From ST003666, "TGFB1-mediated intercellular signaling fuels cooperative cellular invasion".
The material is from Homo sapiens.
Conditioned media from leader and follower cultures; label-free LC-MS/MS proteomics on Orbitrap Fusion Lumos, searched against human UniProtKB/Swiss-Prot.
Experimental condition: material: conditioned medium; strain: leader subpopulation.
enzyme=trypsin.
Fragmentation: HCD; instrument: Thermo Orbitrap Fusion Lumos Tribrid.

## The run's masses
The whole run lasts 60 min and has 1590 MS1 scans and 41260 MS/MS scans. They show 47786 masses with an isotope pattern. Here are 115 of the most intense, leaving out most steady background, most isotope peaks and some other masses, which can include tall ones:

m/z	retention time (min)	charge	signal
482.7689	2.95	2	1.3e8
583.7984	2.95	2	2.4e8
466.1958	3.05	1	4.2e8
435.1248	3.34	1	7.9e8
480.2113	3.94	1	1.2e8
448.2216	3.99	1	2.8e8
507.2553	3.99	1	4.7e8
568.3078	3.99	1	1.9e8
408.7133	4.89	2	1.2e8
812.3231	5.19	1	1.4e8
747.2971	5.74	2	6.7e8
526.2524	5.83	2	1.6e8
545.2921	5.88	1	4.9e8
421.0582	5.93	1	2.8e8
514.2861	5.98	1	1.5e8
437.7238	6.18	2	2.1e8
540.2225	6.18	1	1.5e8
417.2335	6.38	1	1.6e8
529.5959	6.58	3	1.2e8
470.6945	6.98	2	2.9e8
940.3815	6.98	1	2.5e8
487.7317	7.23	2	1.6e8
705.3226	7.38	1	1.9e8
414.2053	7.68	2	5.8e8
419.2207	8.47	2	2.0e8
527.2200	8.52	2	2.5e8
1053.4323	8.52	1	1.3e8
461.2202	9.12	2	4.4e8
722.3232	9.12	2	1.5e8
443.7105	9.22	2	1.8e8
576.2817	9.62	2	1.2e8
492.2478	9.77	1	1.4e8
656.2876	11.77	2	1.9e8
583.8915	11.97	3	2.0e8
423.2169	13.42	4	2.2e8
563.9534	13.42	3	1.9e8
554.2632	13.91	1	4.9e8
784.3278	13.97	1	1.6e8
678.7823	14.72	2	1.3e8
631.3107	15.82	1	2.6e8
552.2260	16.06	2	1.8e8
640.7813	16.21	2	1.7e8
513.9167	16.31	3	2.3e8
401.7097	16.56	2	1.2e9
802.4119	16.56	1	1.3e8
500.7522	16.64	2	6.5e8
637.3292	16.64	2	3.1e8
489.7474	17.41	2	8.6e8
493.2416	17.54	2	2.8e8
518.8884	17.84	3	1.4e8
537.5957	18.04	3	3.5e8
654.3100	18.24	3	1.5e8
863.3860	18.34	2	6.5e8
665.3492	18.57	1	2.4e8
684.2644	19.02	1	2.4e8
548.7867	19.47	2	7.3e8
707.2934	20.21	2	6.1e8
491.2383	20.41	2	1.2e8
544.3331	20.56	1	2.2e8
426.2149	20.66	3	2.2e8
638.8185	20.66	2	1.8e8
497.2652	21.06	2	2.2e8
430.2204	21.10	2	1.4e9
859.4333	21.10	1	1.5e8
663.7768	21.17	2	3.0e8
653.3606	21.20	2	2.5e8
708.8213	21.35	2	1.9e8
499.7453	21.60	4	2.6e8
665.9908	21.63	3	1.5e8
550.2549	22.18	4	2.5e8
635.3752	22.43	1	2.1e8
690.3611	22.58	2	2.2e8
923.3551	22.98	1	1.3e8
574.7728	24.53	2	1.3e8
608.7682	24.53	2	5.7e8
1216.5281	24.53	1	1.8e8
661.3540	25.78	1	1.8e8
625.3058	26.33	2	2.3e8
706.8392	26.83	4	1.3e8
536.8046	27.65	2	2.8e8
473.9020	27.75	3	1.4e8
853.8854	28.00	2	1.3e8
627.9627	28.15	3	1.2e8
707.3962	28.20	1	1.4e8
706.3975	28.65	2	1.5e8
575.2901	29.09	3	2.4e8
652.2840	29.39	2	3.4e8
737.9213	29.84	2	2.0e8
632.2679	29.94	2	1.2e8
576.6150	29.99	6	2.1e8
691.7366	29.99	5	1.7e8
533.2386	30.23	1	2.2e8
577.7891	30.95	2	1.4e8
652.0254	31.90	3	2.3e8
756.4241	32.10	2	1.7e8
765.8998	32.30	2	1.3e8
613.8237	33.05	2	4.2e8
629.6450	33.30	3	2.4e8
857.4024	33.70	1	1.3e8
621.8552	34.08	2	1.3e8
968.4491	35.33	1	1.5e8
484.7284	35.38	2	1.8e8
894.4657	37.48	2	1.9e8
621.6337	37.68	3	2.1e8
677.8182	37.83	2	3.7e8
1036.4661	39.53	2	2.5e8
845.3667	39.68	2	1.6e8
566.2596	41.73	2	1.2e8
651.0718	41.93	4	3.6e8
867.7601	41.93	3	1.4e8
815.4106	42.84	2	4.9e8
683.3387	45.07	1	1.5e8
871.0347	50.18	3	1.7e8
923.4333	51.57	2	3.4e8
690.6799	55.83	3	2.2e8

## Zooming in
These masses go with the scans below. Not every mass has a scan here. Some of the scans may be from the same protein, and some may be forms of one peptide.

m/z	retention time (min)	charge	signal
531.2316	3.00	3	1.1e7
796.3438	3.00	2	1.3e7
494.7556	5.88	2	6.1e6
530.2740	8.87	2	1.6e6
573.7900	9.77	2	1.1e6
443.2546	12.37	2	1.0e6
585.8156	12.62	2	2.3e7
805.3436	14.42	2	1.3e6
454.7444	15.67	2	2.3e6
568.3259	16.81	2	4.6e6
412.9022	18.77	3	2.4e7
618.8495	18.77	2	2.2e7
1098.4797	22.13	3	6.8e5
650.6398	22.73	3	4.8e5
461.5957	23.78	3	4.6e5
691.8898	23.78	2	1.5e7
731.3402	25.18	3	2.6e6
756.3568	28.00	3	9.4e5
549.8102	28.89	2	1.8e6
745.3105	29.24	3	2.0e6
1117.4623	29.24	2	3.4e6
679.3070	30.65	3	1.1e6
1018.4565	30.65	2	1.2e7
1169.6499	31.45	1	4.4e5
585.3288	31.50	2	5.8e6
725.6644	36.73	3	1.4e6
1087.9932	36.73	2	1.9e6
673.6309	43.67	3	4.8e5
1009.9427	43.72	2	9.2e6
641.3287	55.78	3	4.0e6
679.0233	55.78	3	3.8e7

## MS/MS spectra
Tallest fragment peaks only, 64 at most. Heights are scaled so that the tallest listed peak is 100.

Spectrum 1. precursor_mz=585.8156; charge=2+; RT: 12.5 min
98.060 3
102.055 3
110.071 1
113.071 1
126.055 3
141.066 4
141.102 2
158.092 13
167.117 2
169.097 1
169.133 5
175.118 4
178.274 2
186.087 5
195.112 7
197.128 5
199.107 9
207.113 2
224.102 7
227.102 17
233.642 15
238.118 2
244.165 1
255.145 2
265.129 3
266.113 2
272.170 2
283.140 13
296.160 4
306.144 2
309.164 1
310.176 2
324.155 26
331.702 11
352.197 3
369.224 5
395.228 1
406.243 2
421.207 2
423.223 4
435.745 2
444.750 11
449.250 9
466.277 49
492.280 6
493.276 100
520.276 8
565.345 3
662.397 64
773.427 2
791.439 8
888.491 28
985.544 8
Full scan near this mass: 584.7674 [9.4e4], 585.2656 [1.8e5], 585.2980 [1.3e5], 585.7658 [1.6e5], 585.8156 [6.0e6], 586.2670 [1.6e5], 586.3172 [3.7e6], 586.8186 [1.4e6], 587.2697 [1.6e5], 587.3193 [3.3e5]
Candidate: NAPPEPVPPPR (0.99)
What each peak is: 493.28 -> y9²⁺ | 662.40 -> y6 | 466.28 -> y4 | 888.49 -> y8 | 324.16 -> int PPE | 227.10 -> int PE | 158.09 -> a2 | 283.14 -> b3 | 444.75 -> y8²⁺ | 331.70 -> y6²⁺ | 449.25 -> y4-NH3 | 199.11 -> int PE-CO | 520.28 -> y10-NH3²⁺ | 791.44 -> y7 | 985.54 -> y9 | 195.11 -> int PP | 169.13 -> int PV-CO | 369.22 -> y3 | 186.09 -> b2 | 197.13 -> int PV | 175.12 -> y1 | 423.22 -> int PEPV | 565.35 -> y5 | 352.20 -> y3-NH3 | 265.13 -> b3-H2O | 102.06 -> imm E | 773.43 -> y7-H2O | 167.12 -> int PP-CO | 306.14 -> int PPE-H2O | 435.75 -> y8-H2O²⁺ | 141.10 -> int AP-CO | 266.11 -> b3-NH3 | 421.21 -> int PPEP | 272.17 -> y2 | 255.15 -> a3 | 169.10 -> int AP

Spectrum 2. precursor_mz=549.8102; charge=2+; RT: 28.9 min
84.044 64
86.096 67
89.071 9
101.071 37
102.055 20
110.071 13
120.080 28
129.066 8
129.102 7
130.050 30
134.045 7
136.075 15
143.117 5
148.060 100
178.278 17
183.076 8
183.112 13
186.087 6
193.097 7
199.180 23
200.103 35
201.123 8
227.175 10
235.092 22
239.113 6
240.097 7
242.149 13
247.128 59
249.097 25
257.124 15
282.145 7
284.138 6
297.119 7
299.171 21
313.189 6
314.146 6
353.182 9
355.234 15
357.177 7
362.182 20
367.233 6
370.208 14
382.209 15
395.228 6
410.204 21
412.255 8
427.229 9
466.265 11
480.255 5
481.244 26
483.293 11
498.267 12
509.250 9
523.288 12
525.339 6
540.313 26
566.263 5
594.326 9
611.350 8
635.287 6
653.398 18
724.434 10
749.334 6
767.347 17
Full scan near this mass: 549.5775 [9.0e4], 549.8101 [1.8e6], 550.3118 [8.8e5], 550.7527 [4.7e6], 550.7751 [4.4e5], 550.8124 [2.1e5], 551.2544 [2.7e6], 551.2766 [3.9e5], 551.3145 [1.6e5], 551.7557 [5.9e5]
Candidate: LLQQGLAQVE (0.99)
What each peak is: 148.06 -> y1 | 86.10 -> imm L/I | 84.04 -> imm E-H2O | 247.13 -> y2 | 101.07 -> imm Q | 130.05 -> y1-H2O | 540.31 -> b5 | 199.18 -> a2 | 299.17 -> int QGL | 102.06 -> imm E | 653.40 -> b6 | 355.23 -> b3 | 370.21 -> int LQQ | 242.15 -> int GLA | 523.29 -> b5-NH3 | 466.27 -> b4-NH3 | 483.29 -> b4 | 227.18 -> b2 | 724.43 -> b7 | 427.23 -> int LQQG | 412.26 -> int LAQV | 357.18 -> y3-H2O | 313.19 -> int LAQ | 314.15 -> int QQG

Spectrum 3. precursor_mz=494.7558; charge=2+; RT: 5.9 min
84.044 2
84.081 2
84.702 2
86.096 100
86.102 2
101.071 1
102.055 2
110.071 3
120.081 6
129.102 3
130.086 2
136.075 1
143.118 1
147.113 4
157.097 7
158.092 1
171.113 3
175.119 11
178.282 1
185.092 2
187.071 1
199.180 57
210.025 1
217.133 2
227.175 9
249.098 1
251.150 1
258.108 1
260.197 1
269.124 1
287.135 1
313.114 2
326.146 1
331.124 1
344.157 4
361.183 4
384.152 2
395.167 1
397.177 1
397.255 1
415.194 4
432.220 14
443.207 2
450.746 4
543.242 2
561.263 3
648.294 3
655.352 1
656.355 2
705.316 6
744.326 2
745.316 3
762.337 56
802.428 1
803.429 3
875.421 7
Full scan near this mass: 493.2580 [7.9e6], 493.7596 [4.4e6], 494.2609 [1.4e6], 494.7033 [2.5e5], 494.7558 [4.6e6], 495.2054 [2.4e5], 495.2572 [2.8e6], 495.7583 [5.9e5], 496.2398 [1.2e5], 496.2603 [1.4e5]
Candidate: LLGGSEAGER (0.99)
What each peak is: 86.10 -> imm L/I | 199.18 -> a2 | 762.34 -> y8 | 432.22 -> y4 | 175.12 -> y1 | 227.18 -> b2 | 875.42 -> y9 | 705.32 -> y7 | 361.18 -> y3 | 415.19 -> y4-NH3 | 344.16 -> y3-NH3 | 561.26 -> y5 | 648.29 -> y6 | 745.32 -> y8-NH3 | 171.11 -> int LG | 744.33 -> y8-H2O | 84.04 -> imm E-H2O | 102.06 -> imm E | 158.09 -> y1-NH3 | 187.07 -> int GE | 287.14 -> y2-NH3 | 143.12 -> int LG-CO | 258.11 -> int EAG | 331.12 -> int GGSE

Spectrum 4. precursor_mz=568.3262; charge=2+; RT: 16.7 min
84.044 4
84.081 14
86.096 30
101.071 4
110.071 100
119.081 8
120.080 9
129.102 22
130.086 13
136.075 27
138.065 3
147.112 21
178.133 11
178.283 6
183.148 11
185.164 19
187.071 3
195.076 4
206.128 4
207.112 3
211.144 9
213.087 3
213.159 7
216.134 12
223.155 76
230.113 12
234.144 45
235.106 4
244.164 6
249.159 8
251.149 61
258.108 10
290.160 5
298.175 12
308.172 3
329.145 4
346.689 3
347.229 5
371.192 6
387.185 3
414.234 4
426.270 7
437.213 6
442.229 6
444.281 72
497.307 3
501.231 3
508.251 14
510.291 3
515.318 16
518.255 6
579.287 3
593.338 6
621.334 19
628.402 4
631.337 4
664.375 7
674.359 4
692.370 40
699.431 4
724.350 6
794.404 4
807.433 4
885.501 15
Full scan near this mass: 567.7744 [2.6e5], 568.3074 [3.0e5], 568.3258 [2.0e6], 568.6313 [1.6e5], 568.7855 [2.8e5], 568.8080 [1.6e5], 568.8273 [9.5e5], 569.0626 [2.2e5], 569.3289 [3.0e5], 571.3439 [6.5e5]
Candidate: HLGEALAPLSK (0.99)
What each peak is: 110.07 -> imm H | 223.16 -> a2 | 444.28 -> y4 | 251.15 -> b2 | 234.14 -> y2 | 692.37 -> b7 | 86.10 -> imm L/I | 129.10 -> y1-H2O | 147.11 -> y1 | 621.33 -> b6 | 515.32 -> y5 | 885.50 -> y9 | 84.08 -> imm K-NH3 | 508.25 -> b5 | 130.09 -> y1-NH3 | 216.13 -> y2-H2O | 298.18 -> int PLS | 183.15 -> int PL-CO | 258.11 -> int GEA | 211.14 -> int PL | 249.16 -> y5-H2O²⁺ | 664.38 -> a7 | 426.27 -> y4-H2O | 437.21 -> b4 | 593.34 -> a6 | 371.19 -> int LGEA | 347.23 -> y3 | 290.16 -> b3-H2O | 84.04 -> imm E-H2O | 674.36 -> b7-H2O | 628.40 -> y6 | 699.43 -> y7 | 187.07 -> int GE | 497.31 -> y5-H2O | 308.17 -> b3 | 346.69 -> b7²⁺

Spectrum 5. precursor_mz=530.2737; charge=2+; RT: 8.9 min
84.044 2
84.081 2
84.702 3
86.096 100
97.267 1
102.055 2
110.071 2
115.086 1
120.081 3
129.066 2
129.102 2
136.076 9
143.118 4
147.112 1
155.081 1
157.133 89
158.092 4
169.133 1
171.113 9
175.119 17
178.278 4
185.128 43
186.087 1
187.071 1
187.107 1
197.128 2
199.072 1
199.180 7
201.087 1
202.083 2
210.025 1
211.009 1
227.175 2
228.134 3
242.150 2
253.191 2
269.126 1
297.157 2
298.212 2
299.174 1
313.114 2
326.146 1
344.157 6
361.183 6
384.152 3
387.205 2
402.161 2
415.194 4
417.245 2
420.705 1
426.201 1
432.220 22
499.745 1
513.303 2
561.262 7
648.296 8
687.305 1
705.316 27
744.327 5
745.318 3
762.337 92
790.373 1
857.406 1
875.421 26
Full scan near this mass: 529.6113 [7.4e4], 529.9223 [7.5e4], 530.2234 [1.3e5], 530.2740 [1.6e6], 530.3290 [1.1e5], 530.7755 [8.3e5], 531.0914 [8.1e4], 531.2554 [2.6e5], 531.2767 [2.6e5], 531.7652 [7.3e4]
Compared with scan 3, the neutral mass is about 71.04 Da heavier. Recurring here: that scan's y1, y3, y4, y5, y6, y7, y8 and y9. Shifted by that mass: that scan's b2 to 298.21 (b3 here).
Candidate: ALLGGSEAGER (0.99)
What each peak is: 86.10 -> imm L/I | 762.34 -> y8 | 157.13 -> a2 | 185.13 -> b2 | 705.32 -> y7 | 875.42 -> y9 | 432.22 -> y4 | 175.12 -> y1 | 171.11 -> int LG | 648.30 -> y6 | 561.26 -> y5 | 199.18 -> int LL-CO | 344.16 -> y3-NH3 | 361.18 -> y3 | 744.33 -> y8-H2O | 143.12 -> int LG-CO | 415.19 -> y4-NH3 | 158.09 -> y1-NH3 | 228.13 -> int LGG | 298.21 -> b3 | 84.04 -> imm E-H2O | 102.06 -> imm E | 227.18 -> int LL | 129.07 -> int AG | 202.08 -> int GGS | 187.07 -> int GE | 687.31 -> y7-H2O | 857.41 -> y9-H2O | 201.09 -> int EA

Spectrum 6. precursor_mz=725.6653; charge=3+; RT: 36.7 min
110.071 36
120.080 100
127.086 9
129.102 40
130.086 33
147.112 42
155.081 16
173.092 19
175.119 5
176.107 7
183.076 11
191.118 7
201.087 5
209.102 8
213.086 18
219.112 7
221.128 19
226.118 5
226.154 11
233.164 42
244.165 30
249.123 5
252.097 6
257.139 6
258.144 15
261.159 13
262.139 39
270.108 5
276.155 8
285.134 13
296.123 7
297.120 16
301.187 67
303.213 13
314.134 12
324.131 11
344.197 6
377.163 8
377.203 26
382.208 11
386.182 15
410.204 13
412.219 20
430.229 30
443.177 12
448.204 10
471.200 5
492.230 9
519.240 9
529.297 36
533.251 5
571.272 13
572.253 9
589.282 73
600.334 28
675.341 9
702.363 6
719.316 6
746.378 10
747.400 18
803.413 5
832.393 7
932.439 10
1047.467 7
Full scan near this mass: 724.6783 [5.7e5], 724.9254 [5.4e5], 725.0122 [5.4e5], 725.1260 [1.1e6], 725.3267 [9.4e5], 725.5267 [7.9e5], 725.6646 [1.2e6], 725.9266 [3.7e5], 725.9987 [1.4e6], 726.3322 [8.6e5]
Candidate: (-17.03)-QNALLFAEEEDGEAGAEDKR (0.90)
What each peak is: 120.08 -> imm F | 297.12 -> b3 | 410.20 -> b4 | 303.21 -> y2 | 382.21 -> a4 | 932.44 -> y9 | 746.38 -> y7 | 675.34 -> y6 | 1047.47 -> y10 | 175.12 -> y1

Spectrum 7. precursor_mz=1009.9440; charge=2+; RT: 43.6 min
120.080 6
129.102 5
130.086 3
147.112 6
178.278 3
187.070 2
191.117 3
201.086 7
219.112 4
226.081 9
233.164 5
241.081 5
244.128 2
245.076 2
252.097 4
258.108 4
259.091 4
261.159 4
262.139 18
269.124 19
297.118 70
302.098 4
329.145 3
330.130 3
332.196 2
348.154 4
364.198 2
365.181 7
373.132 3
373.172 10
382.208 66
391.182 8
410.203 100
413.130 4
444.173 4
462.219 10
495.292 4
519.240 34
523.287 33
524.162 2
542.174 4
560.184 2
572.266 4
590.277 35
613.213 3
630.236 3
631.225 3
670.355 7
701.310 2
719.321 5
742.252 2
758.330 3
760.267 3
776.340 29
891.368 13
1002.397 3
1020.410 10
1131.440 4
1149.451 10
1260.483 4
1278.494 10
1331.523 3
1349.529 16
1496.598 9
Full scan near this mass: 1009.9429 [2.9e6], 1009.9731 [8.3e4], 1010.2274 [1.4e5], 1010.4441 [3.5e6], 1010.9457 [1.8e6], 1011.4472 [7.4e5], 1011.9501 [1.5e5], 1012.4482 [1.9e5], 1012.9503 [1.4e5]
Against scan 6, the neutral mass is about 156.10 Da lighter. The peaks in common include that scan's b3 and b4. Moved by the same mass: that scan's y2 to 147.11 (y1 here), y6 to 519.24 (y5 here), y7 to 590.28 (y6 here), y9 to 776.34 (y8 here), y10 to 891.37 (y9 here).
Candidate: (-17.03)-QNALLFAEEEDGEAGAEDK (0.99)
What each peak is: 410.20 -> b4 | 297.12 -> b3 | 382.21 -> a4 | 590.28 -> y6 | 519.24 -> y5 | 523.29 -> b5 | 776.34 -> y8 | 269.12 -> a3 | 262.14 -> y2 | 1349.53 -> y13 | 891.37 -> y9 | 1020.41 -> y10 | 1278.49 -> y12 | 373.17 -> y3-H2O | 462.22 -> y4 | 1149.45 -> y11 | 226.08 -> b2 | 1496.60 -> y14 | 391.18 -> y3 | 670.36 -> b6 | 201.09 -> int AE | 120.08 -> imm F | 147.11 -> y1 | 233.16 -> int LF-CO | 129.10 -> y1-H2O | 719.32 -> y7 | 241.08 -> int EE-H2O | 259.09 -> int EE | 495.29 -> a5 | 302.10 -> int EDG | 1260.48 -> y12-H2O | 258.11 -> int GEA | 261.16 -> int LF | 219.11 -> int FA | 572.27 -> y6-H2O | 348.15 -> int FAE | 1131.44 -> y11-H2O | 130.09 -> y1-NH3 | 330.13 -> int AEE | 373.13 -> int DGEA | 1002.40 -> y10-H2O | 329.15 -> int EAGA | 191.12 -> int FA-CO | 758.33 -> y8-H2O | 1331.52 -> y13-H2O | 187.07 -> int GE | 332.20 -> int LFA | 701.31 -> y7-H2O | 245.08 -> int ED | 244.13 -> y2-H2O

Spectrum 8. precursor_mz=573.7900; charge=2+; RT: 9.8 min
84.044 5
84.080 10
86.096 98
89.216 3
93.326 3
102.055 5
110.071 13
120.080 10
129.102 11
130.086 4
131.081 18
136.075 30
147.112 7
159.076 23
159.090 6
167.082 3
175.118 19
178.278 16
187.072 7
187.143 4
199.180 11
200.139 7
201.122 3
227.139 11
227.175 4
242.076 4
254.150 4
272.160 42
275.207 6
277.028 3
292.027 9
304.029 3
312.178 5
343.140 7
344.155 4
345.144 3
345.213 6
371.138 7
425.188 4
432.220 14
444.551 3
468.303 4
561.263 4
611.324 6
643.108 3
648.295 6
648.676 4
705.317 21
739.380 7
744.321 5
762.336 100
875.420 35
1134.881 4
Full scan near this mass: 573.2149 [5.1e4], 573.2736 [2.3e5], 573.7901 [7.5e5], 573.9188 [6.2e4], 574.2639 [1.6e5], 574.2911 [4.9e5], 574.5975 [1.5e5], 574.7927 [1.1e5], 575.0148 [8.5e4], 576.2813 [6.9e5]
Compared with scan 5, the neutral mass is about 87.03 Da heavier. Shared peaks include that scan's y1, y4, y5, y6, y7, y8 and y9. Shifted by that mass: scan 5's b2 to 272.16 (b3 here).
Candidate: SALLGGSEAGER (0.99)
What each peak is: 762.34 -> y8 | 86.10 -> imm L/I | 272.16 -> b3 | 875.42 -> y9 | 159.08 -> b2 | 705.32 -> y7 | 175.12 -> y1 | 131.08 -> a2 | 432.22 -> y4 | 199.18 -> int LL-CO | 187.07 -> int GE | 648.30 -> y6 | 102.06 -> imm E | 84.04 -> imm E-H2O | 744.32 -> y8-H2O | 227.18 -> int LL | 254.15 -> b3-H2O | 344.16 -> y3-NH3 | 561.26 -> y5

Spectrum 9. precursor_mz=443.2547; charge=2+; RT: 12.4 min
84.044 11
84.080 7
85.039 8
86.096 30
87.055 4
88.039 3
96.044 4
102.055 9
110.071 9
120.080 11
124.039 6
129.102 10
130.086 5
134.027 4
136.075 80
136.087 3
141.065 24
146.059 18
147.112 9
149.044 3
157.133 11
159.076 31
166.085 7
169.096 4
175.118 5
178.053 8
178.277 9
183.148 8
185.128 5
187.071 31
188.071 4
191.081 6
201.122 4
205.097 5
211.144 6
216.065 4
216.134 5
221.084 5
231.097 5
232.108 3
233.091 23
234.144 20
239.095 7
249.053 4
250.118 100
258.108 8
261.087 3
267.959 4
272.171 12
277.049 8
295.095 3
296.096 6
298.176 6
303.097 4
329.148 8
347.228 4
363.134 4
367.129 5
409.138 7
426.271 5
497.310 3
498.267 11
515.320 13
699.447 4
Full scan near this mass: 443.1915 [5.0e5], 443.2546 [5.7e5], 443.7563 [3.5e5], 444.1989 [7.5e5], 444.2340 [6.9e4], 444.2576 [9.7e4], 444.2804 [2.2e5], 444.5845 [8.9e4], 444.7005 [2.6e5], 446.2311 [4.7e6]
Against scan 4, this peptide measures about 250.14 Da lighter. Shared peaks include scan 4's y1, y2, y3, y5 and y7. Shifted by that mass: scan 4's b4 to 187.07 (b2 here), b5 to 258.11 (b3 here).
Candidate: GEALAPLSK (0.99)
What each peak is: 187.07 -> b2 | 159.08 -> a2 | 86.10 -> imm L/I | 234.14 -> y2 | 515.32 -> y5 | 84.04 -> imm E-H2O | 129.10 -> y1-H2O | 102.06 -> imm E | 147.11 -> y1 | 258.11 -> b3 | 84.08 -> imm K-NH3 | 298.18 -> int PLS | 426.27 -> y4-H2O | 130.09 -> y1-NH3 | 216.13 -> y2-H2O | 347.23 -> y3 | 699.45 -> y7 | 497.31 -> y5-H2O

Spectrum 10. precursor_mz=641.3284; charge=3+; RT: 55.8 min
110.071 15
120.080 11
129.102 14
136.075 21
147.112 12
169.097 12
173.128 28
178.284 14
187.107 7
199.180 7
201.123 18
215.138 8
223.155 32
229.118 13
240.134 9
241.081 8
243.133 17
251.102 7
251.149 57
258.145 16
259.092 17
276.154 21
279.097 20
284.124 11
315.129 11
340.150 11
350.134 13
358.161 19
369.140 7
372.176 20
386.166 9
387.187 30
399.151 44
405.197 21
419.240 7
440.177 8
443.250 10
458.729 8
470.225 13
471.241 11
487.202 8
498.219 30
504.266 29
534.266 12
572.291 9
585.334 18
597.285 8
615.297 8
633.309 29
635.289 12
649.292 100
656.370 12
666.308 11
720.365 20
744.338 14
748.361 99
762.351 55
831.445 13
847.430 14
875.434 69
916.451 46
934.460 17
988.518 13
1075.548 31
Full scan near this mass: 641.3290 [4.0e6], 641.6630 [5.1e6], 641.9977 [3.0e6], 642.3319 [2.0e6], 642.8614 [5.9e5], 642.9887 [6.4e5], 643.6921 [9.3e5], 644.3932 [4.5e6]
Candidate: HLPADDVVSIIEEVEEK (0.99)
What each peak is: 649.29 -> b6 | 748.36 -> b7 | 875.43 -> y7 | 251.15 -> b2 | 762.35 -> y6 | 916.45 -> b9-H2O | 399.15 -> int PADD | 223.16 -> a2 | 1075.55 -> y9 | 387.19 -> y3-H2O | 498.22 -> int PADDV | 504.27 -> y4 | 633.31 -> y5 | 173.13 -> int SI-CO | 276.15 -> y2 | 405.20 -> y3 | 372.18 -> int IEE | 720.37 -> a7 | 358.16 -> int EEV | 201.12 -> int SI | 259.09 -> int EE | 243.13 -> int IE | 934.46 -> b9 | 258.15 -> y2-H2O | 110.07 -> imm H | 744.34 -> y6-H2O | 847.43 -> b8 | 129.10 -> y1-H2O | 988.52 -> y8 | 229.12 -> int EV | 147.11 -> y1 | 534.27 -> b5 | 169.10 -> int PA | 471.24 -> int IEEV | 340.15 -> int EEV-H2O | 284.12 -> int PAD | 443.25 -> int SIIE | 615.30 -> y5-H2O | 215.14 -> int IE-CO | 597.29 -> int PADDVV | 241.08 -> int EE-H2O | 458.73 -> b9-H2O²⁺ | 487.20 -> int EEVE | 419.24 -> b4 | 187.11 -> int VS

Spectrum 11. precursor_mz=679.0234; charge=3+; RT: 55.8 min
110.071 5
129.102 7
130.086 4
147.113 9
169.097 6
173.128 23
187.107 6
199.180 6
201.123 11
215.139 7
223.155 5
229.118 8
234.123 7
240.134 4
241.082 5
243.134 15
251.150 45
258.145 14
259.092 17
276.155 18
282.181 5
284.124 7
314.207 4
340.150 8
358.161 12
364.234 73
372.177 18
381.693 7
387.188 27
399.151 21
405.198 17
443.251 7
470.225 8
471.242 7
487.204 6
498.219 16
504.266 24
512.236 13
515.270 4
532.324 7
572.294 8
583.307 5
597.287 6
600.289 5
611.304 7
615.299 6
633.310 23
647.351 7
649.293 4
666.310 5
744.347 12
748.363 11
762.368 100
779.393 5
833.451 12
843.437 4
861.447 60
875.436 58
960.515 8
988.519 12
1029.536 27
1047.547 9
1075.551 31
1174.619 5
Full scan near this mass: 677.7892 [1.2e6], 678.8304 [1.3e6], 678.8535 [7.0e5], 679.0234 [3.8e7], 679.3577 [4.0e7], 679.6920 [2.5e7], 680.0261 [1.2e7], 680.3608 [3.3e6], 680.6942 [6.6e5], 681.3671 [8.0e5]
Compared with scan 10, this peptide measures about 113.09 Da heavier. The two peak together, so the shorter may have broken off the longer in the ion source. Recurring here: scan 10's y1, y2, y3, y4, y5, y7, y8 and y9. Moved by the same mass: scan 10's b2 to 364.23 (b3 here), b4 to 532.32 (b5 here), b5 to 647.35 (b6 here), b7 to 861.45 (b8 here), b8 to 960.52 (b9 here).
Candidate: LHLPADDVVSIIEEVEEK (0.99)
What each peak is: 364.23 -> b3 | 861.45 -> b8 | 875.44 -> y7 | 251.15 -> b2 | 1075.55 -> y9 | 387.19 -> y3-H2O | 1029.54 -> b10-H2O | 504.27 -> y4 | 633.31 -> y5 | 173.13 -> int SI-CO | 399.15 -> int PADD | 372.18 -> int IEE | 276.16 -> y2 | 405.20 -> y3 | 259.09 -> int EE | 498.22 -> int PADDV | 243.13 -> int IE | 258.15 -> y2-H2O | 744.35 -> y6-H2O | 358.16 -> int EEV | 988.52 -> y8 | 833.45 -> a8 | 201.12 -> int SI | 147.11 -> y1 | 1047.55 -> b10 | 229.12 -> int EV | 960.52 -> b9 | 340.15 -> int EEV-H2O | 471.24 -> int IEEV | 647.35 -> b6 | 284.12 -> int PAD | 129.10 -> y1-H2O | 381.69 -> b7²⁺ | 215.14 -> int IE-CO | 443.25 -> int SIIE | 532.32 -> b5 | 487.20 -> int EEVE | 169.10 -> int PA | 187.11 -> int VS | 615.30 -> y5-H2O | 597.29 -> int PADDVV | 1174.62 -> y10 | 241.08 -> int EE-H2O | 223.16 -> a2 | 282.18 -> int LPA | 110.07 -> imm H | 130.09 -> y1-NH3 | 314.21 -> int SII | 515.27 -> b10-H2O²⁺ | 843.44 -> b8-H2O

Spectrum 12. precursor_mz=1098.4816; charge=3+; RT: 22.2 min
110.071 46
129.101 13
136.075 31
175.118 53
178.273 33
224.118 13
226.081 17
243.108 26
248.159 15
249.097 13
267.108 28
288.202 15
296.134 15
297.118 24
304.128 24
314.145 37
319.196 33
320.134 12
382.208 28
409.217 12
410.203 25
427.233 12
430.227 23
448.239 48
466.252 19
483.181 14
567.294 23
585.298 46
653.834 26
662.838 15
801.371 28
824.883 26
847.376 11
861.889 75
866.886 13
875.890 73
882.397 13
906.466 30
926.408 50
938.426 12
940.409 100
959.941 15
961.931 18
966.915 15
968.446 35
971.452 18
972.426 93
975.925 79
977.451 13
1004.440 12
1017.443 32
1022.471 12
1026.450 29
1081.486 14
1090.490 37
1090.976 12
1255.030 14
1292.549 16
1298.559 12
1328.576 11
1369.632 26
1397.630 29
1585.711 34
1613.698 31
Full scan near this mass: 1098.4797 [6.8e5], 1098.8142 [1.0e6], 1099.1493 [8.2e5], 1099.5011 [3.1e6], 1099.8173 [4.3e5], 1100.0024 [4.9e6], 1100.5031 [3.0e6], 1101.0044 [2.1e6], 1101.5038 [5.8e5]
Candidate: QNALLFAEEEDGEAGAEDKRS(+79.97)QEETPGHR (0.70) / QNALLFAEEEDGEAGAEDKRSQEET(+79.97)PGHR (0.05)
What each peak is under the best match: 175.12 -> y1 | 448.24 -> y4-H2O | 110.07 -> imm H | 314.15 -> b3 | 1090.49 -> y20-H3PO4²⁺ | 968.45 -> y18-H3PO4²⁺ | 1017.44 -> y18²⁺ | 653.83 -> y11-H3PO4²⁺ | 243.11 -> b2 | 410.20 -> b4-NH3 | 297.12 -> b3-NH3 | 567.29 -> y5 | 466.25 -> y4 | 226.08 -> b2-NH3 | 296.13 -> b3-H2O | 1255.03 -> y23-H3PO4²⁺ | 409.22 -> b4-H2O | 1022.47 -> y9-H3PO4 | 427.23 -> b4 | 1328.58 -> y24-H3PO4²⁺

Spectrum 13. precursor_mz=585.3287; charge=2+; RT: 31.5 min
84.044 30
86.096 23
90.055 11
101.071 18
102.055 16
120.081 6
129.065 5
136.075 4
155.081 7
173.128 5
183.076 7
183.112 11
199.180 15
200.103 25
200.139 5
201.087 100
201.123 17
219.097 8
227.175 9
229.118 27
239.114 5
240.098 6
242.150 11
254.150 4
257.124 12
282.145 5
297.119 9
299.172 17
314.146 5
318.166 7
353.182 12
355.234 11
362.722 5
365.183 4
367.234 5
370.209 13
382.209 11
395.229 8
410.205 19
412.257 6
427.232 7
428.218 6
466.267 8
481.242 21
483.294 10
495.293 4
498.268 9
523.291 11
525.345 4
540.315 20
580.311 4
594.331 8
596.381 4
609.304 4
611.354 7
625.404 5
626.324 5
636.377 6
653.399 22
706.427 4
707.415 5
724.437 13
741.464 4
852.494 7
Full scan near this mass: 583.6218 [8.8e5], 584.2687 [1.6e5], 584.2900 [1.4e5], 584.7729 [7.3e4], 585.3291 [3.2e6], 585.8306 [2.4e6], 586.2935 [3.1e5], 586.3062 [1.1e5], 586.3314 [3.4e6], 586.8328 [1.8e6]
Against scan 2, this peptide measures about 71.04 Da heavier. Recurring here: that scan's b2, b3, b4, b5, b6 and b7. Moved by the same mass: that scan's y1 to 219.10 (y2 here), y2 to 318.17 (y3 here).
Candidate: LLQQGLAQVEA (0.99)
What each peak is: 201.09 -> y2-H2O | 84.04 -> imm E-H2O | 229.12 -> int VE | 200.10 -> int AQ | 86.10 -> imm L/I | 653.40 -> b6 | 540.32 -> b5 | 101.07 -> imm Q | 299.17 -> int QGL | 201.12 -> int VE-CO | 102.06 -> imm E | 199.18 -> a2 | 370.21 -> int LQQ | 724.44 -> b7 | 257.12 -> int QQ | 355.23 -> b3 | 523.29 -> b5-NH3 | 242.15 -> int LQ | 90.06 -> y1 | 483.29 -> b4 | 227.18 -> b2 | 219.10 -> y2 | 466.27 -> b4-NH3 | 318.17 -> y3 | 427.23 -> int LQQG | 852.49 -> b8 | 412.26 -> int LAQV | 428.22 -> y4-H2O | 636.38 -> b6-NH3 | 625.40 -> a6 | 707.42 -> b7-NH3 | 314.15 -> int QQG | 706.43 -> b7-H2O

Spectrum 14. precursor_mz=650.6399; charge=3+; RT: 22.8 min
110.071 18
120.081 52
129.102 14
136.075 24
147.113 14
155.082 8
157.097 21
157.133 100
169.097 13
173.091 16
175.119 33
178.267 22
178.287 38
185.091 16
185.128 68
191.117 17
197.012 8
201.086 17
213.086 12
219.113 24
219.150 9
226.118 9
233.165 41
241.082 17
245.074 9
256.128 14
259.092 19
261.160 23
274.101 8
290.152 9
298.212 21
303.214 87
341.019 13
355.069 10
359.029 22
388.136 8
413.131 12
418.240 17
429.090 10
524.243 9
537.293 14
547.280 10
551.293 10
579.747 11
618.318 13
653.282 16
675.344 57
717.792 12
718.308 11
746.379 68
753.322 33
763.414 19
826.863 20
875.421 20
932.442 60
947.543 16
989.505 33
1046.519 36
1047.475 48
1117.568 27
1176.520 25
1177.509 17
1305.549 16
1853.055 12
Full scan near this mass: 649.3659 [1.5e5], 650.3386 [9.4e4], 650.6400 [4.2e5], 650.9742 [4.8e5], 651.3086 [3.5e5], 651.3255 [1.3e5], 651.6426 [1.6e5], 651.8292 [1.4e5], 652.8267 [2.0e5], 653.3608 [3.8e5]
Compared with scan 6, the neutral mass is about 225.08 Da lighter. The peaks in common include that scan's y1, y2, y6, y7, y9 and y10. Shifted by that mass: that scan's b4 to 185.13 (b2 here).
Candidate: ALLFAEEEDGEAGAEDKR (0.99)
What each peak is: 157.13 -> a2 | 303.21 -> y2 | 185.13 -> b2 | 746.38 -> y7 | 932.44 -> y9 | 675.34 -> y6 | 120.08 -> imm F | 1047.48 -> y10 | 233.17 -> int LF-CO | 753.32 -> y14²⁺ | 175.12 -> y1 | 1176.52 -> y11 | 219.11 -> int FA | 261.16 -> int LF | 298.21 -> b3 | 826.86 -> y15²⁺ | 875.42 -> y8 | 259.09 -> int EE | 241.08 -> int EE-H2O | 201.09 -> int AE | 418.24 -> y3 | 191.12 -> int FA-CO | 1305.55 -> y12 | 653.28 -> y12²⁺ | 173.09 -> int AE-CO | 618.32 -> y5 | 717.79 -> y13²⁺ | 579.75 -> y11-H2O²⁺ | 547.28 -> y4 | 524.24 -> y10²⁺ | 245.07 -> int ED | 388.14 -> int EEE

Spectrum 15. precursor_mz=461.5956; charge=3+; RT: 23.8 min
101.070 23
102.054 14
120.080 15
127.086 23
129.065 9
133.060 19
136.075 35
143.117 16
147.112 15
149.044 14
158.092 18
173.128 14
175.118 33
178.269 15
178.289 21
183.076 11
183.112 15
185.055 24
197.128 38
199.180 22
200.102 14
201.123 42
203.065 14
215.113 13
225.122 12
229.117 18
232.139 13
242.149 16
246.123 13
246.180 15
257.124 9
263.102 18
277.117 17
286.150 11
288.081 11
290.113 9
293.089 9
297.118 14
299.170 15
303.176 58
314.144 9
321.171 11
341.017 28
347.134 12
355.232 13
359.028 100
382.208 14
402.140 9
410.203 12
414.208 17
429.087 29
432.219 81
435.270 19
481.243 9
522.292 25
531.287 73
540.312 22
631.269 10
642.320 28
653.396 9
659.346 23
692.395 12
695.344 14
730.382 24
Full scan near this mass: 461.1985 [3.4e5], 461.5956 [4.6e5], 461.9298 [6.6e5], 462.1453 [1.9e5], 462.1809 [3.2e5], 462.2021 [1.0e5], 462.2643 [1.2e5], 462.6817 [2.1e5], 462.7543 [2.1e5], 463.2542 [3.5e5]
Relative to scan 13, the neutral mass is about 213.12 Da heavier. Recurring here: scan 13's b3, b5 and b6. Shifted by that mass: scan 13's y1 to 303.18 (y3 here), y2 to 432.22 (y4 here), y3 to 531.29 (y5 here).
Candidate: LLQQGLAQVEAGR (0.98)
What each peak is: 432.22 -> y4 | 531.29 -> y5 | 303.18 -> y3 | 175.12 -> y1 | 642.32 -> y6-NH3 | 730.38 -> y7 | 659.35 -> y6 | 101.07 -> imm Q | 199.18 -> a2 | 540.31 -> b5 | 158.09 -> y1-NH3 | 414.21 -> y4-H2O | 242.15 -> int GLA | 299.17 -> int QGL | 102.05 -> imm E | 355.23 -> b3 | 215.11 -> y2-NH3 | 232.14 -> y2 | 321.17 -> y6-H2O²⁺ | 286.15 -> y3-NH3 | 653.40 -> b6 | 314.14 -> int QQG

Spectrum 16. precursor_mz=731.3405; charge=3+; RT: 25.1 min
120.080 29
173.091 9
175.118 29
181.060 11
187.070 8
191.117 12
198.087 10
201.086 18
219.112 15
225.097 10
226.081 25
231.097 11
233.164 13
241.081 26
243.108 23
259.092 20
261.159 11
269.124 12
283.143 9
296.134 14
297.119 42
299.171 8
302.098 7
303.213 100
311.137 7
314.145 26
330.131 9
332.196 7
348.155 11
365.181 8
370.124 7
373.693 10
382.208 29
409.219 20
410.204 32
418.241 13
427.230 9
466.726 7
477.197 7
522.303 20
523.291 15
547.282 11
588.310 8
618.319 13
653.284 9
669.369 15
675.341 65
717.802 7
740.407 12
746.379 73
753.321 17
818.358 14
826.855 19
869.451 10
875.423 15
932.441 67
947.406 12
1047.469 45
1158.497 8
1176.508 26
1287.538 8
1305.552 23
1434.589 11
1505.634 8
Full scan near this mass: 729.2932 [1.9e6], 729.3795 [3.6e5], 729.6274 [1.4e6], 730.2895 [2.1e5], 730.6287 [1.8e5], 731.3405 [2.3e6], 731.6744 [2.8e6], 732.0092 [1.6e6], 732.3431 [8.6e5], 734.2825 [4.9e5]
Compared with scan 6, this peptide measures about 17.03 Da heavier. The peaks in common include that scan's y1, y2, y6, y7, y9 and y10. Moved by the same mass: scan 6's b3 to 314.15, b4 to 427.23.
Candidate: QNALLFAEEEDGEAGAEDKR (0.99)
What each peak is: 303.21 -> y2 | 746.38 -> y7 | 932.44 -> y9 | 675.34 -> y6 | 1047.47 -> y10 | 297.12 -> b3-NH3 | 410.20 -> b4-NH3 | 120.08 -> imm F | 175.12 -> y1 | 314.15 -> b3 | 1176.51 -> y11 | 241.08 -> int EE-H2O | 226.08 -> b2-NH3 | 243.11 -> b2 | 1305.55 -> y12 | 259.09 -> int EE | 409.22 -> b4-H2O | 522.30 -> b5-H2O | 826.86 -> y15²⁺ | 201.09 -> int AE | 753.32 -> y14²⁺ | 523.29 -> b5-NH3 | 219.11 -> int FA | 669.37 -> b6-H2O | 875.42 -> y8 | 296.13 -> b3-H2O | 618.32 -> y5 | 233.16 -> int LF-CO | 418.24 -> y3 | 191.12 -> int FA-CO | 740.41 -> b7-H2O | 547.28 -> y4 | 231.10 -> int EE-CO | 348.16 -> int FAE | 261.16 -> int LF | 1434.59 -> y13 | 225.10 -> b2-H2O | 373.69 -> y7²⁺ | 869.45 -> b8-H2O | 173.09 -> int AE-CO | 427.23 -> b4 | 330.13 -> int AEE | 653.28 -> y12²⁺ | 365.18 -> y7-NH3²⁺ | 299.17 -> int NAL | 1505.63 -> y14 | 1158.50 -> y11-H2O | 187.07 -> int GE | 1287.54 -> y12-H2O | 302.10 -> int EDG | 332.20 -> int LFA | 477.20 -> int FAEE | 717.80 -> y13²⁺ | 466.73 -> y9²⁺

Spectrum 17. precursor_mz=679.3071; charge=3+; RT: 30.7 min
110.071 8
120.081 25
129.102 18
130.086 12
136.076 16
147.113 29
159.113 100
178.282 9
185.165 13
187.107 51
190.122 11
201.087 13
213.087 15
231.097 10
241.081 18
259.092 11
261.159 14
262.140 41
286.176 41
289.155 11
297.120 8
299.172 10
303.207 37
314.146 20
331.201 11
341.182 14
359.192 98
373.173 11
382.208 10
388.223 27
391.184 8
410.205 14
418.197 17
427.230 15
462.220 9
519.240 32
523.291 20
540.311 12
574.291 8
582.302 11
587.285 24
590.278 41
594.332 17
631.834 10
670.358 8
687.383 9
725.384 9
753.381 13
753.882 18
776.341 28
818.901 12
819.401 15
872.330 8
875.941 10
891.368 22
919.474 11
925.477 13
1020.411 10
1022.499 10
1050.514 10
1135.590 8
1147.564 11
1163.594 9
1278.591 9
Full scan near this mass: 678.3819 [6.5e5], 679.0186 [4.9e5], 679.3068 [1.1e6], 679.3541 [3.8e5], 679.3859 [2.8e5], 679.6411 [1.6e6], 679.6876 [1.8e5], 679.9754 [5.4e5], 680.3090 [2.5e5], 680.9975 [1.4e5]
Compared with scan 7, this peptide measures about 17.03 Da heavier. The peaks in common include that scan's y2, y3, y4, y5, y6, y8, y9 and y10. Moved by the same mass: that scan's b3 to 314.15, b4 to 427.23, b5 to 540.31, b6 to 687.38.
Candidate: QNALLFAEEEDGEAGAEDK (0.99)
What each peak is: 262.14 -> y2 | 590.28 -> y6 | 519.24 -> y5 | 147.11 -> y1 | 776.34 -> y8 | 120.08 -> imm F | 891.37 -> y9 | 523.29 -> b5-NH3 | 314.15 -> b3 | 129.10 -> y1-H2O | 427.23 -> b4 | 410.21 -> b4-NH3 | 130.09 -> y1-NH3 | 540.31 -> b5 | 373.17 -> y3-H2O | 1020.41 -> y10 | 299.17 -> int NAL | 462.22 -> y4 | 687.38 -> b6 | 391.18 -> y3 | 297.12 -> b3-NH3 | 670.36 -> b6-NH3

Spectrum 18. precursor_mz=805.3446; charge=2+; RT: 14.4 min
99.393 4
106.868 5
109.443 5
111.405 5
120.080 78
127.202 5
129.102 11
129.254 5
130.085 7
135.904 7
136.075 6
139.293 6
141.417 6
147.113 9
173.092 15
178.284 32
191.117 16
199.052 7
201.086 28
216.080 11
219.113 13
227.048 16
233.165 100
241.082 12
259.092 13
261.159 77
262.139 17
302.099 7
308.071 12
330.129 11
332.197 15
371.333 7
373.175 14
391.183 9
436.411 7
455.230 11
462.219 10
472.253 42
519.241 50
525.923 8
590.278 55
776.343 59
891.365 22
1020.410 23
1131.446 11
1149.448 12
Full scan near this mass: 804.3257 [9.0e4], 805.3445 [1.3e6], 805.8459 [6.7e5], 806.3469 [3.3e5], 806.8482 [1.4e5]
Against scan 17, this peptide measures about 426.22 Da lighter. The peaks in common include scan 17's y1, y2, y3, y4, y5 and y8. Shifted by that mass: scan 17's b6 to 261.16 (b2 here).
Candidate: LFAEEEDGEAGAEDK (0.99)
What each peak is: 233.17 -> a2 | 120.08 -> imm F | 261.16 -> b2 | 776.34 -> y8 | 590.28 -> b5 | 519.24 -> y5 | 201.09 -> int AE | 1020.41 -> b9 | 891.37 -> b8 | 262.14 -> y2 | 191.12 -> int FA-CO | 332.20 -> b3 | 173.09 -> int AE-CO | 373.18 -> y3-H2O | 219.11 -> int FA | 259.09 -> int EE | 1149.45 -> y11 | 241.08 -> int EE-H2O | 1131.45 -> y11-H2O | 129.10 -> y1-H2O | 330.13 -> int AEE | 462.22 -> y4 | 391.18 -> y3 | 147.11 -> y1 | 302.10 -> int EDG | 130.09 -> y1-NH3

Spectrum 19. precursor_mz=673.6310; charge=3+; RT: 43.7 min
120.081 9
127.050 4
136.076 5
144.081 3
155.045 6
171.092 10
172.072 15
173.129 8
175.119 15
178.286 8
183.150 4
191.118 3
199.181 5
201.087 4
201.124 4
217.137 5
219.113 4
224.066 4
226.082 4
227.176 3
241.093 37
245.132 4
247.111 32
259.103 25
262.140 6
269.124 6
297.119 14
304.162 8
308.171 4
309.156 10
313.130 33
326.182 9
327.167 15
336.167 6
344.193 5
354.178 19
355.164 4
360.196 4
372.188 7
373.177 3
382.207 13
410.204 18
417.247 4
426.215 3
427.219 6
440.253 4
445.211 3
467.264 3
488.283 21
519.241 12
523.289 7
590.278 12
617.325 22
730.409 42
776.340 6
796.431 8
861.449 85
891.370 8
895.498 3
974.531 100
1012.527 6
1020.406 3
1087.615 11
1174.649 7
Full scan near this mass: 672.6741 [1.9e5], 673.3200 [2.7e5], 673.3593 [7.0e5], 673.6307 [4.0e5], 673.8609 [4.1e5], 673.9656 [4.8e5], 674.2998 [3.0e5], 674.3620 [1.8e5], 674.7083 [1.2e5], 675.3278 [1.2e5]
Same neutral mass as scan 7, in a different charge state and at about the same time. Shared peaks include that scan's b4, b5, y2, y5, y6, y8, y9 and y10.
Candidate: (-17.03)-QNALLFAEEEDGEAGAEDK (0.90)
What each peak is: 410.20 -> b4 | 297.12 -> b3 | 382.21 -> a4 | 590.28 -> y6 | 519.24 -> y5 | 120.08 -> imm F | 891.37 -> y9 | 523.29 -> b5 | 262.14 -> y2 | 776.34 -> y8 | 269.12 -> a3 | 226.08 -> b2 | 1020.41 -> y10
Looks chimeric with: GNSIIMLEALER [z=2] - 172.07 -> b2 | 175.12 -> y1 | 259.10 -> b3 | 304.16 -> y2 | 372.19 -> b4 | 417.25 -> y3 | 488.28 -> y4 | 617.33 -> y5 | 730.41 -> y6 | 861.45 -> y7 | 974.53 -> y8 | 1087.62 -> y9 | 1174.65 -> y10

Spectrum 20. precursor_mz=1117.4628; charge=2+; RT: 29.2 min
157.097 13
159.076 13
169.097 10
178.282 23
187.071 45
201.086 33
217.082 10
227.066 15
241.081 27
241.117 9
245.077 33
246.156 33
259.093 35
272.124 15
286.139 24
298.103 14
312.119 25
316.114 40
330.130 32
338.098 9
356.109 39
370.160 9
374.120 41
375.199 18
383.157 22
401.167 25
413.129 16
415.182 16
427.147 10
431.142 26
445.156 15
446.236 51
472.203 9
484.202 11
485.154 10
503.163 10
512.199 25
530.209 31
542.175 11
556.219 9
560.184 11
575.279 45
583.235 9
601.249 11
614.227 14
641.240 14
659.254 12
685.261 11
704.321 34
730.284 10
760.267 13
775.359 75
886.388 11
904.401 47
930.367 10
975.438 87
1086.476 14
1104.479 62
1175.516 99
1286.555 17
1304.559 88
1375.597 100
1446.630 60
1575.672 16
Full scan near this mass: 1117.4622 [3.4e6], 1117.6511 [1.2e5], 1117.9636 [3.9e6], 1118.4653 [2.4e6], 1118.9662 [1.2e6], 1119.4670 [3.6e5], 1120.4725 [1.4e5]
Candidate: VGEEDEEAAEAEAEAEEAERA (0.99)
What each peak is: 1375.60 -> y13 | 1175.52 -> y11 | 1304.56 -> y12 | 975.44 -> y9 | 775.36 -> y7 | 1104.48 -> y10 | 1446.63 -> y14 | 446.24 -> y4 | 904.40 -> y8 | 187.07 -> int GE | 575.28 -> y5 | 374.12 -> int EED | 316.11 -> int GEE | 356.11 -> int EED-H2O | 259.09 -> int EE | 704.32 -> y6 | 201.09 -> int EA | 245.08 -> int ED | 246.16 -> y2 | 330.13 -> int EEA | 530.21 -> b5 | 241.08 -> int EE-H2O | 431.14 -> int GEED | 401.17 -> int EEAA | 512.20 -> b5-H2O | 312.12 -> int EEA-H2O | 286.14 -> b3 | 375.20 -> y3 | 1286.56 -> y12-H2O | 415.18 -> b4 | 1575.67 -> y15 | 272.12 -> int EAA | 445.16 -> int DEEA | 227.07 -> int ED-H2O | 1086.48 -> y10-H2O | 641.24 -> b6-H2O | 298.10 -> int GEE-H2O | 159.08 -> int GE-CO | 157.10 -> b2 | 659.25 -> b6 | 886.39 -> y8-H2O | 503.16 -> int EEDE | 217.08 -> int ED-CO | 930.37 -> b9

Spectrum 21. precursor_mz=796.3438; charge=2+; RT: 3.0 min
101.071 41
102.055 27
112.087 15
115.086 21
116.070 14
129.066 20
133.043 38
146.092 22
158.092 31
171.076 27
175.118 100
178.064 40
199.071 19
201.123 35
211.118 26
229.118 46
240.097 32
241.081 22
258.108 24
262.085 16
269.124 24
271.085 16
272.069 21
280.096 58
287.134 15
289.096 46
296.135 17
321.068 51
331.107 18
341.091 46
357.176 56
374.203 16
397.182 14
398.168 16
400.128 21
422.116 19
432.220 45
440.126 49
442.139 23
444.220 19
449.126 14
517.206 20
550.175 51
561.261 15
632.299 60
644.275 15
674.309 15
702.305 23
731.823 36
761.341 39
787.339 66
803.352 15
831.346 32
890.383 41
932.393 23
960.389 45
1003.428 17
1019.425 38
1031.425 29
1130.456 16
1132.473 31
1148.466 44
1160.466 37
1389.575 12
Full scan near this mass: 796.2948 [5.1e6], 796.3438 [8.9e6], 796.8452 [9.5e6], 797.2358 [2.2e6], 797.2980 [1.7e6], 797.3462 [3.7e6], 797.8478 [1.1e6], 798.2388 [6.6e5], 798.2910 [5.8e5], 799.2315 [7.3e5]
Candidate: ESAREEEEAEQER (0.99)
What each peak is: 175.12 -> y1 | 787.34 -> parent-H2O²⁺ | 632.30 -> y5 | 432.22 -> y3 | 960.39 -> b8 | 1148.47 -> y9 | 890.38 -> y7 | 101.07 -> imm Q | 761.34 -> y6 | 1019.43 -> y8 | 1160.47 -> b10 | 731.82 -> y12²⁺ | 240.10 -> int EQ-H2O | 831.35 -> b7 | 158.09 -> y1-NH3 | 1132.47 -> a10 | 1031.43 -> b9 | 102.06 -> a1 | 258.11 -> int EQ | 932.39 -> a8 | 702.31 -> b6 | 199.07 -> b2-H2O | 444.22 -> b4 | 1003.43 -> a9 | 1130.46 -> y9-H2O | 112.09 -> imm R-NH3 | 287.13 -> y2-NH3 | 644.28 -> y10-NH3²⁺ | 674.31 -> a6 | 803.35 -> a7 | 561.26 -> y4

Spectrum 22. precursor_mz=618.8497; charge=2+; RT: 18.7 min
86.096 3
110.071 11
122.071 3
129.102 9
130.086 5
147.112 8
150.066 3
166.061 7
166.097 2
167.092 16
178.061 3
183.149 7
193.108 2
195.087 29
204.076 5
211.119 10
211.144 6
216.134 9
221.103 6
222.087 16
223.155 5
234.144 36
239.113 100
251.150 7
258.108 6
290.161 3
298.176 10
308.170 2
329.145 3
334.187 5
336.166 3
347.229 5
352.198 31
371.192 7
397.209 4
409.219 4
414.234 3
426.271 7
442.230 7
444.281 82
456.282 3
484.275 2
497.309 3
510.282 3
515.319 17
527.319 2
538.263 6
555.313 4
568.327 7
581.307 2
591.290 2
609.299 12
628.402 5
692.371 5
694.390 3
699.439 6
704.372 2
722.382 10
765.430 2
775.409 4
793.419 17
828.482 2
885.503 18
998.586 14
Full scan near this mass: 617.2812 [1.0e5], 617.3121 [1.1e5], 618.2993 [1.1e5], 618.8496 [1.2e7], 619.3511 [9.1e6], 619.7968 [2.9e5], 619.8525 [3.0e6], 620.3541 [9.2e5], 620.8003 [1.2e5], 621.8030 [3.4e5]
Relative to scan 4, this peptide measures about 101.05 Da heavier. Shared peaks include scan 4's y1, y2, y3, y4, y5, y6, y7 and y9. Shifted by that mass: that scan's b2 to 352.20 (b3 here), b3 to 409.22 (b4 here), b4 to 538.26 (b5 here), b5 to 609.30 (b6 here), b6 to 722.38 (b7 here).
Candidate: THLGEALAPLSK (0.99)
What each peak is: 239.11 -> b2 | 444.28 -> y4 | 234.14 -> y2 | 352.20 -> b3 | 885.50 -> y9 | 515.32 -> y5 | 793.42 -> b8 | 998.59 -> y10 | 609.30 -> b6 | 110.07 -> imm H | 211.12 -> a2 | 722.38 -> b7 | 298.18 -> int PLS | 216.13 -> y2-H2O | 129.10 -> y1-H2O | 147.11 -> y1 | 183.15 -> int PL-CO | 371.19 -> int LGEA | 426.27 -> y4-H2O | 251.15 -> int HL | 568.33 -> y11²⁺ | 258.11 -> int GEA | 221.10 -> b2-H2O | 211.14 -> int PL | 538.26 -> b5 | 699.44 -> y7 | 334.19 -> b3-H2O | 347.23 -> y3 | 628.40 -> y6 | 130.09 -> y1-NH3 | 223.16 -> int HL-CO | 397.21 -> b8²⁺ | 409.22 -> b4 | 775.41 -> b8-H2O | 86.10 -> imm L/I | 694.39 -> a7 | 497.31 -> y5-H2O | 591.29 -> b6-H2O | 828.48 -> y8 | 581.31 -> a6 | 308.17 -> int HLG | 704.37 -> b7-H2O

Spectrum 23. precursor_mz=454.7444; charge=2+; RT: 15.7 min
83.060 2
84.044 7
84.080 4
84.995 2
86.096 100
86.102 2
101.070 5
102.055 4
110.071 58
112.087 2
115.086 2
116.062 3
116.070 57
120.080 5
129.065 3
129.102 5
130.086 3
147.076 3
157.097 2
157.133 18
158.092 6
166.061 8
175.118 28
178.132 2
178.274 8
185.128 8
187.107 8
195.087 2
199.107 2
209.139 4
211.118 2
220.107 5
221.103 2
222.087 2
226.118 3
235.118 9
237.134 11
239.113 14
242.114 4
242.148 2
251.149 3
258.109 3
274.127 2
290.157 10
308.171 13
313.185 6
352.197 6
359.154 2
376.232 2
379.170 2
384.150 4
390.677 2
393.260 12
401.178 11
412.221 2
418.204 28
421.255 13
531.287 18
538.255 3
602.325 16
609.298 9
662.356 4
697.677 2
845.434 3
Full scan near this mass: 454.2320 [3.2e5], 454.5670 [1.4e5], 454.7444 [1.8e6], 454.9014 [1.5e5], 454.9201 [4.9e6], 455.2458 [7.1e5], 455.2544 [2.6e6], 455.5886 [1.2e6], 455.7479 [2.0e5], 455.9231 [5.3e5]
Compared with scan 22, this peptide measures about 328.21 Da lighter. Shared peaks include scan 22's b2, b3, b5 and b6. Moved by the same mass: scan 22's y4 to 116.07 (y1 here), y5 to 187.11 (y2 here).
Candidate: THLGEALAP (0.99)
What each peak is: 86.10 -> imm L/I | 110.07 -> imm H | 116.07 -> y1 | 157.13 -> int AL-CO | 239.11 -> b2 | 308.17 -> int HLG | 609.30 -> b6 | 187.11 -> y2 | 185.13 -> int AL | 84.04 -> imm E-H2O | 352.20 -> b3 | 102.06 -> imm E | 538.26 -> b5 | 251.15 -> int HL | 258.11 -> int GEA | 211.12 -> a2 | 221.10 -> b2-H2O

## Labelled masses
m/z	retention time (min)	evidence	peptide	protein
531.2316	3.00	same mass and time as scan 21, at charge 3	ESAREEEEAEQER	VGF
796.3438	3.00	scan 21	ESAREEEEAEQER	VGF
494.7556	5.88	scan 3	LLGGSEAGER	VGF
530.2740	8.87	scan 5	ALLGGSEAGER	VGF
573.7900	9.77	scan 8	SALLGGSEAGER	VGF
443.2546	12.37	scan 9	GEALAPLSK	VGF
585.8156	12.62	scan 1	NAPPEPVPPPR	VGF
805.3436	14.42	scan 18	LFAEEEDGEAGAEDK	VGF
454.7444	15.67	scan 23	THLGEALAP	VGF
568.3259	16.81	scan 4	HLGEALAPLSK	VGF
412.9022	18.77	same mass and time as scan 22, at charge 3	THLGEALAPLSK	VGF
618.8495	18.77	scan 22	THLGEALAPLSK	VGF
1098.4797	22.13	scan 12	QNALLFAEEEDGEAGAEDKRS(+79.97)QEETPGHR (uncertain)	VGF, if the peptide is right
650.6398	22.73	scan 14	ALLFAEEEDGEAGAEDKR	VGF
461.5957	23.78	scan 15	LLQQGLAQVEAGR	VGF
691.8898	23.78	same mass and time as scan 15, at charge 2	LLQQGLAQVEAGR	VGF
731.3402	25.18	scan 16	QNALLFAEEEDGEAGAEDKR	VGF
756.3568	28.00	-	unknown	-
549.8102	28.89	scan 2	LLQQGLAQVE	VGF
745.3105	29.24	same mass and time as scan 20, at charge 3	VGEEDEEAAEAEAEAEEAERA	VGF
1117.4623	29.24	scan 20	VGEEDEEAAEAEAEAEEAERA	VGF
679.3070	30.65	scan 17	QNALLFAEEEDGEAGAEDK	VGF
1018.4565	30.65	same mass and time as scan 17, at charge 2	QNALLFAEEEDGEAGAEDK	VGF
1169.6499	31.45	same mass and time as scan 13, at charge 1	LLQQGLAQVEA	VGF
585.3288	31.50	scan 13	LLQQGLAQVEA	VGF
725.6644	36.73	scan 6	(-17.03)-QNALLFAEEEDGEAGAEDKR	VGF
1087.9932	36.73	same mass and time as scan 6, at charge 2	(-17.03)-QNALLFAEEEDGEAGAEDKR	VGF
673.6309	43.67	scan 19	(-17.03)-QNALLFAEEEDGEAGAEDK	VGF
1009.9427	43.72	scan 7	(-17.03)-QNALLFAEEEDGEAGAEDK	VGF
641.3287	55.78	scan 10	HLPADDVVSIIEEVEEK	VGF
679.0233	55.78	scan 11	LHLPADDVVSIIEEVEEK	VGF

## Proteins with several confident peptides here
- Scans 1, 2, 3, 4, 5, 6, 7, 8, 9, 10, 11, 13, 14, 15, 16, 17, 18, 19, 20, 21, 22 and 23: 19 peptides of Neurosecretory protein VGF (VGF, O15240). These scans cover residues 256-267, 284-308, 359-371, 378-398, 400-419, 462-479 and 485-495 of its 615 residues. Scan 12 may belong here too.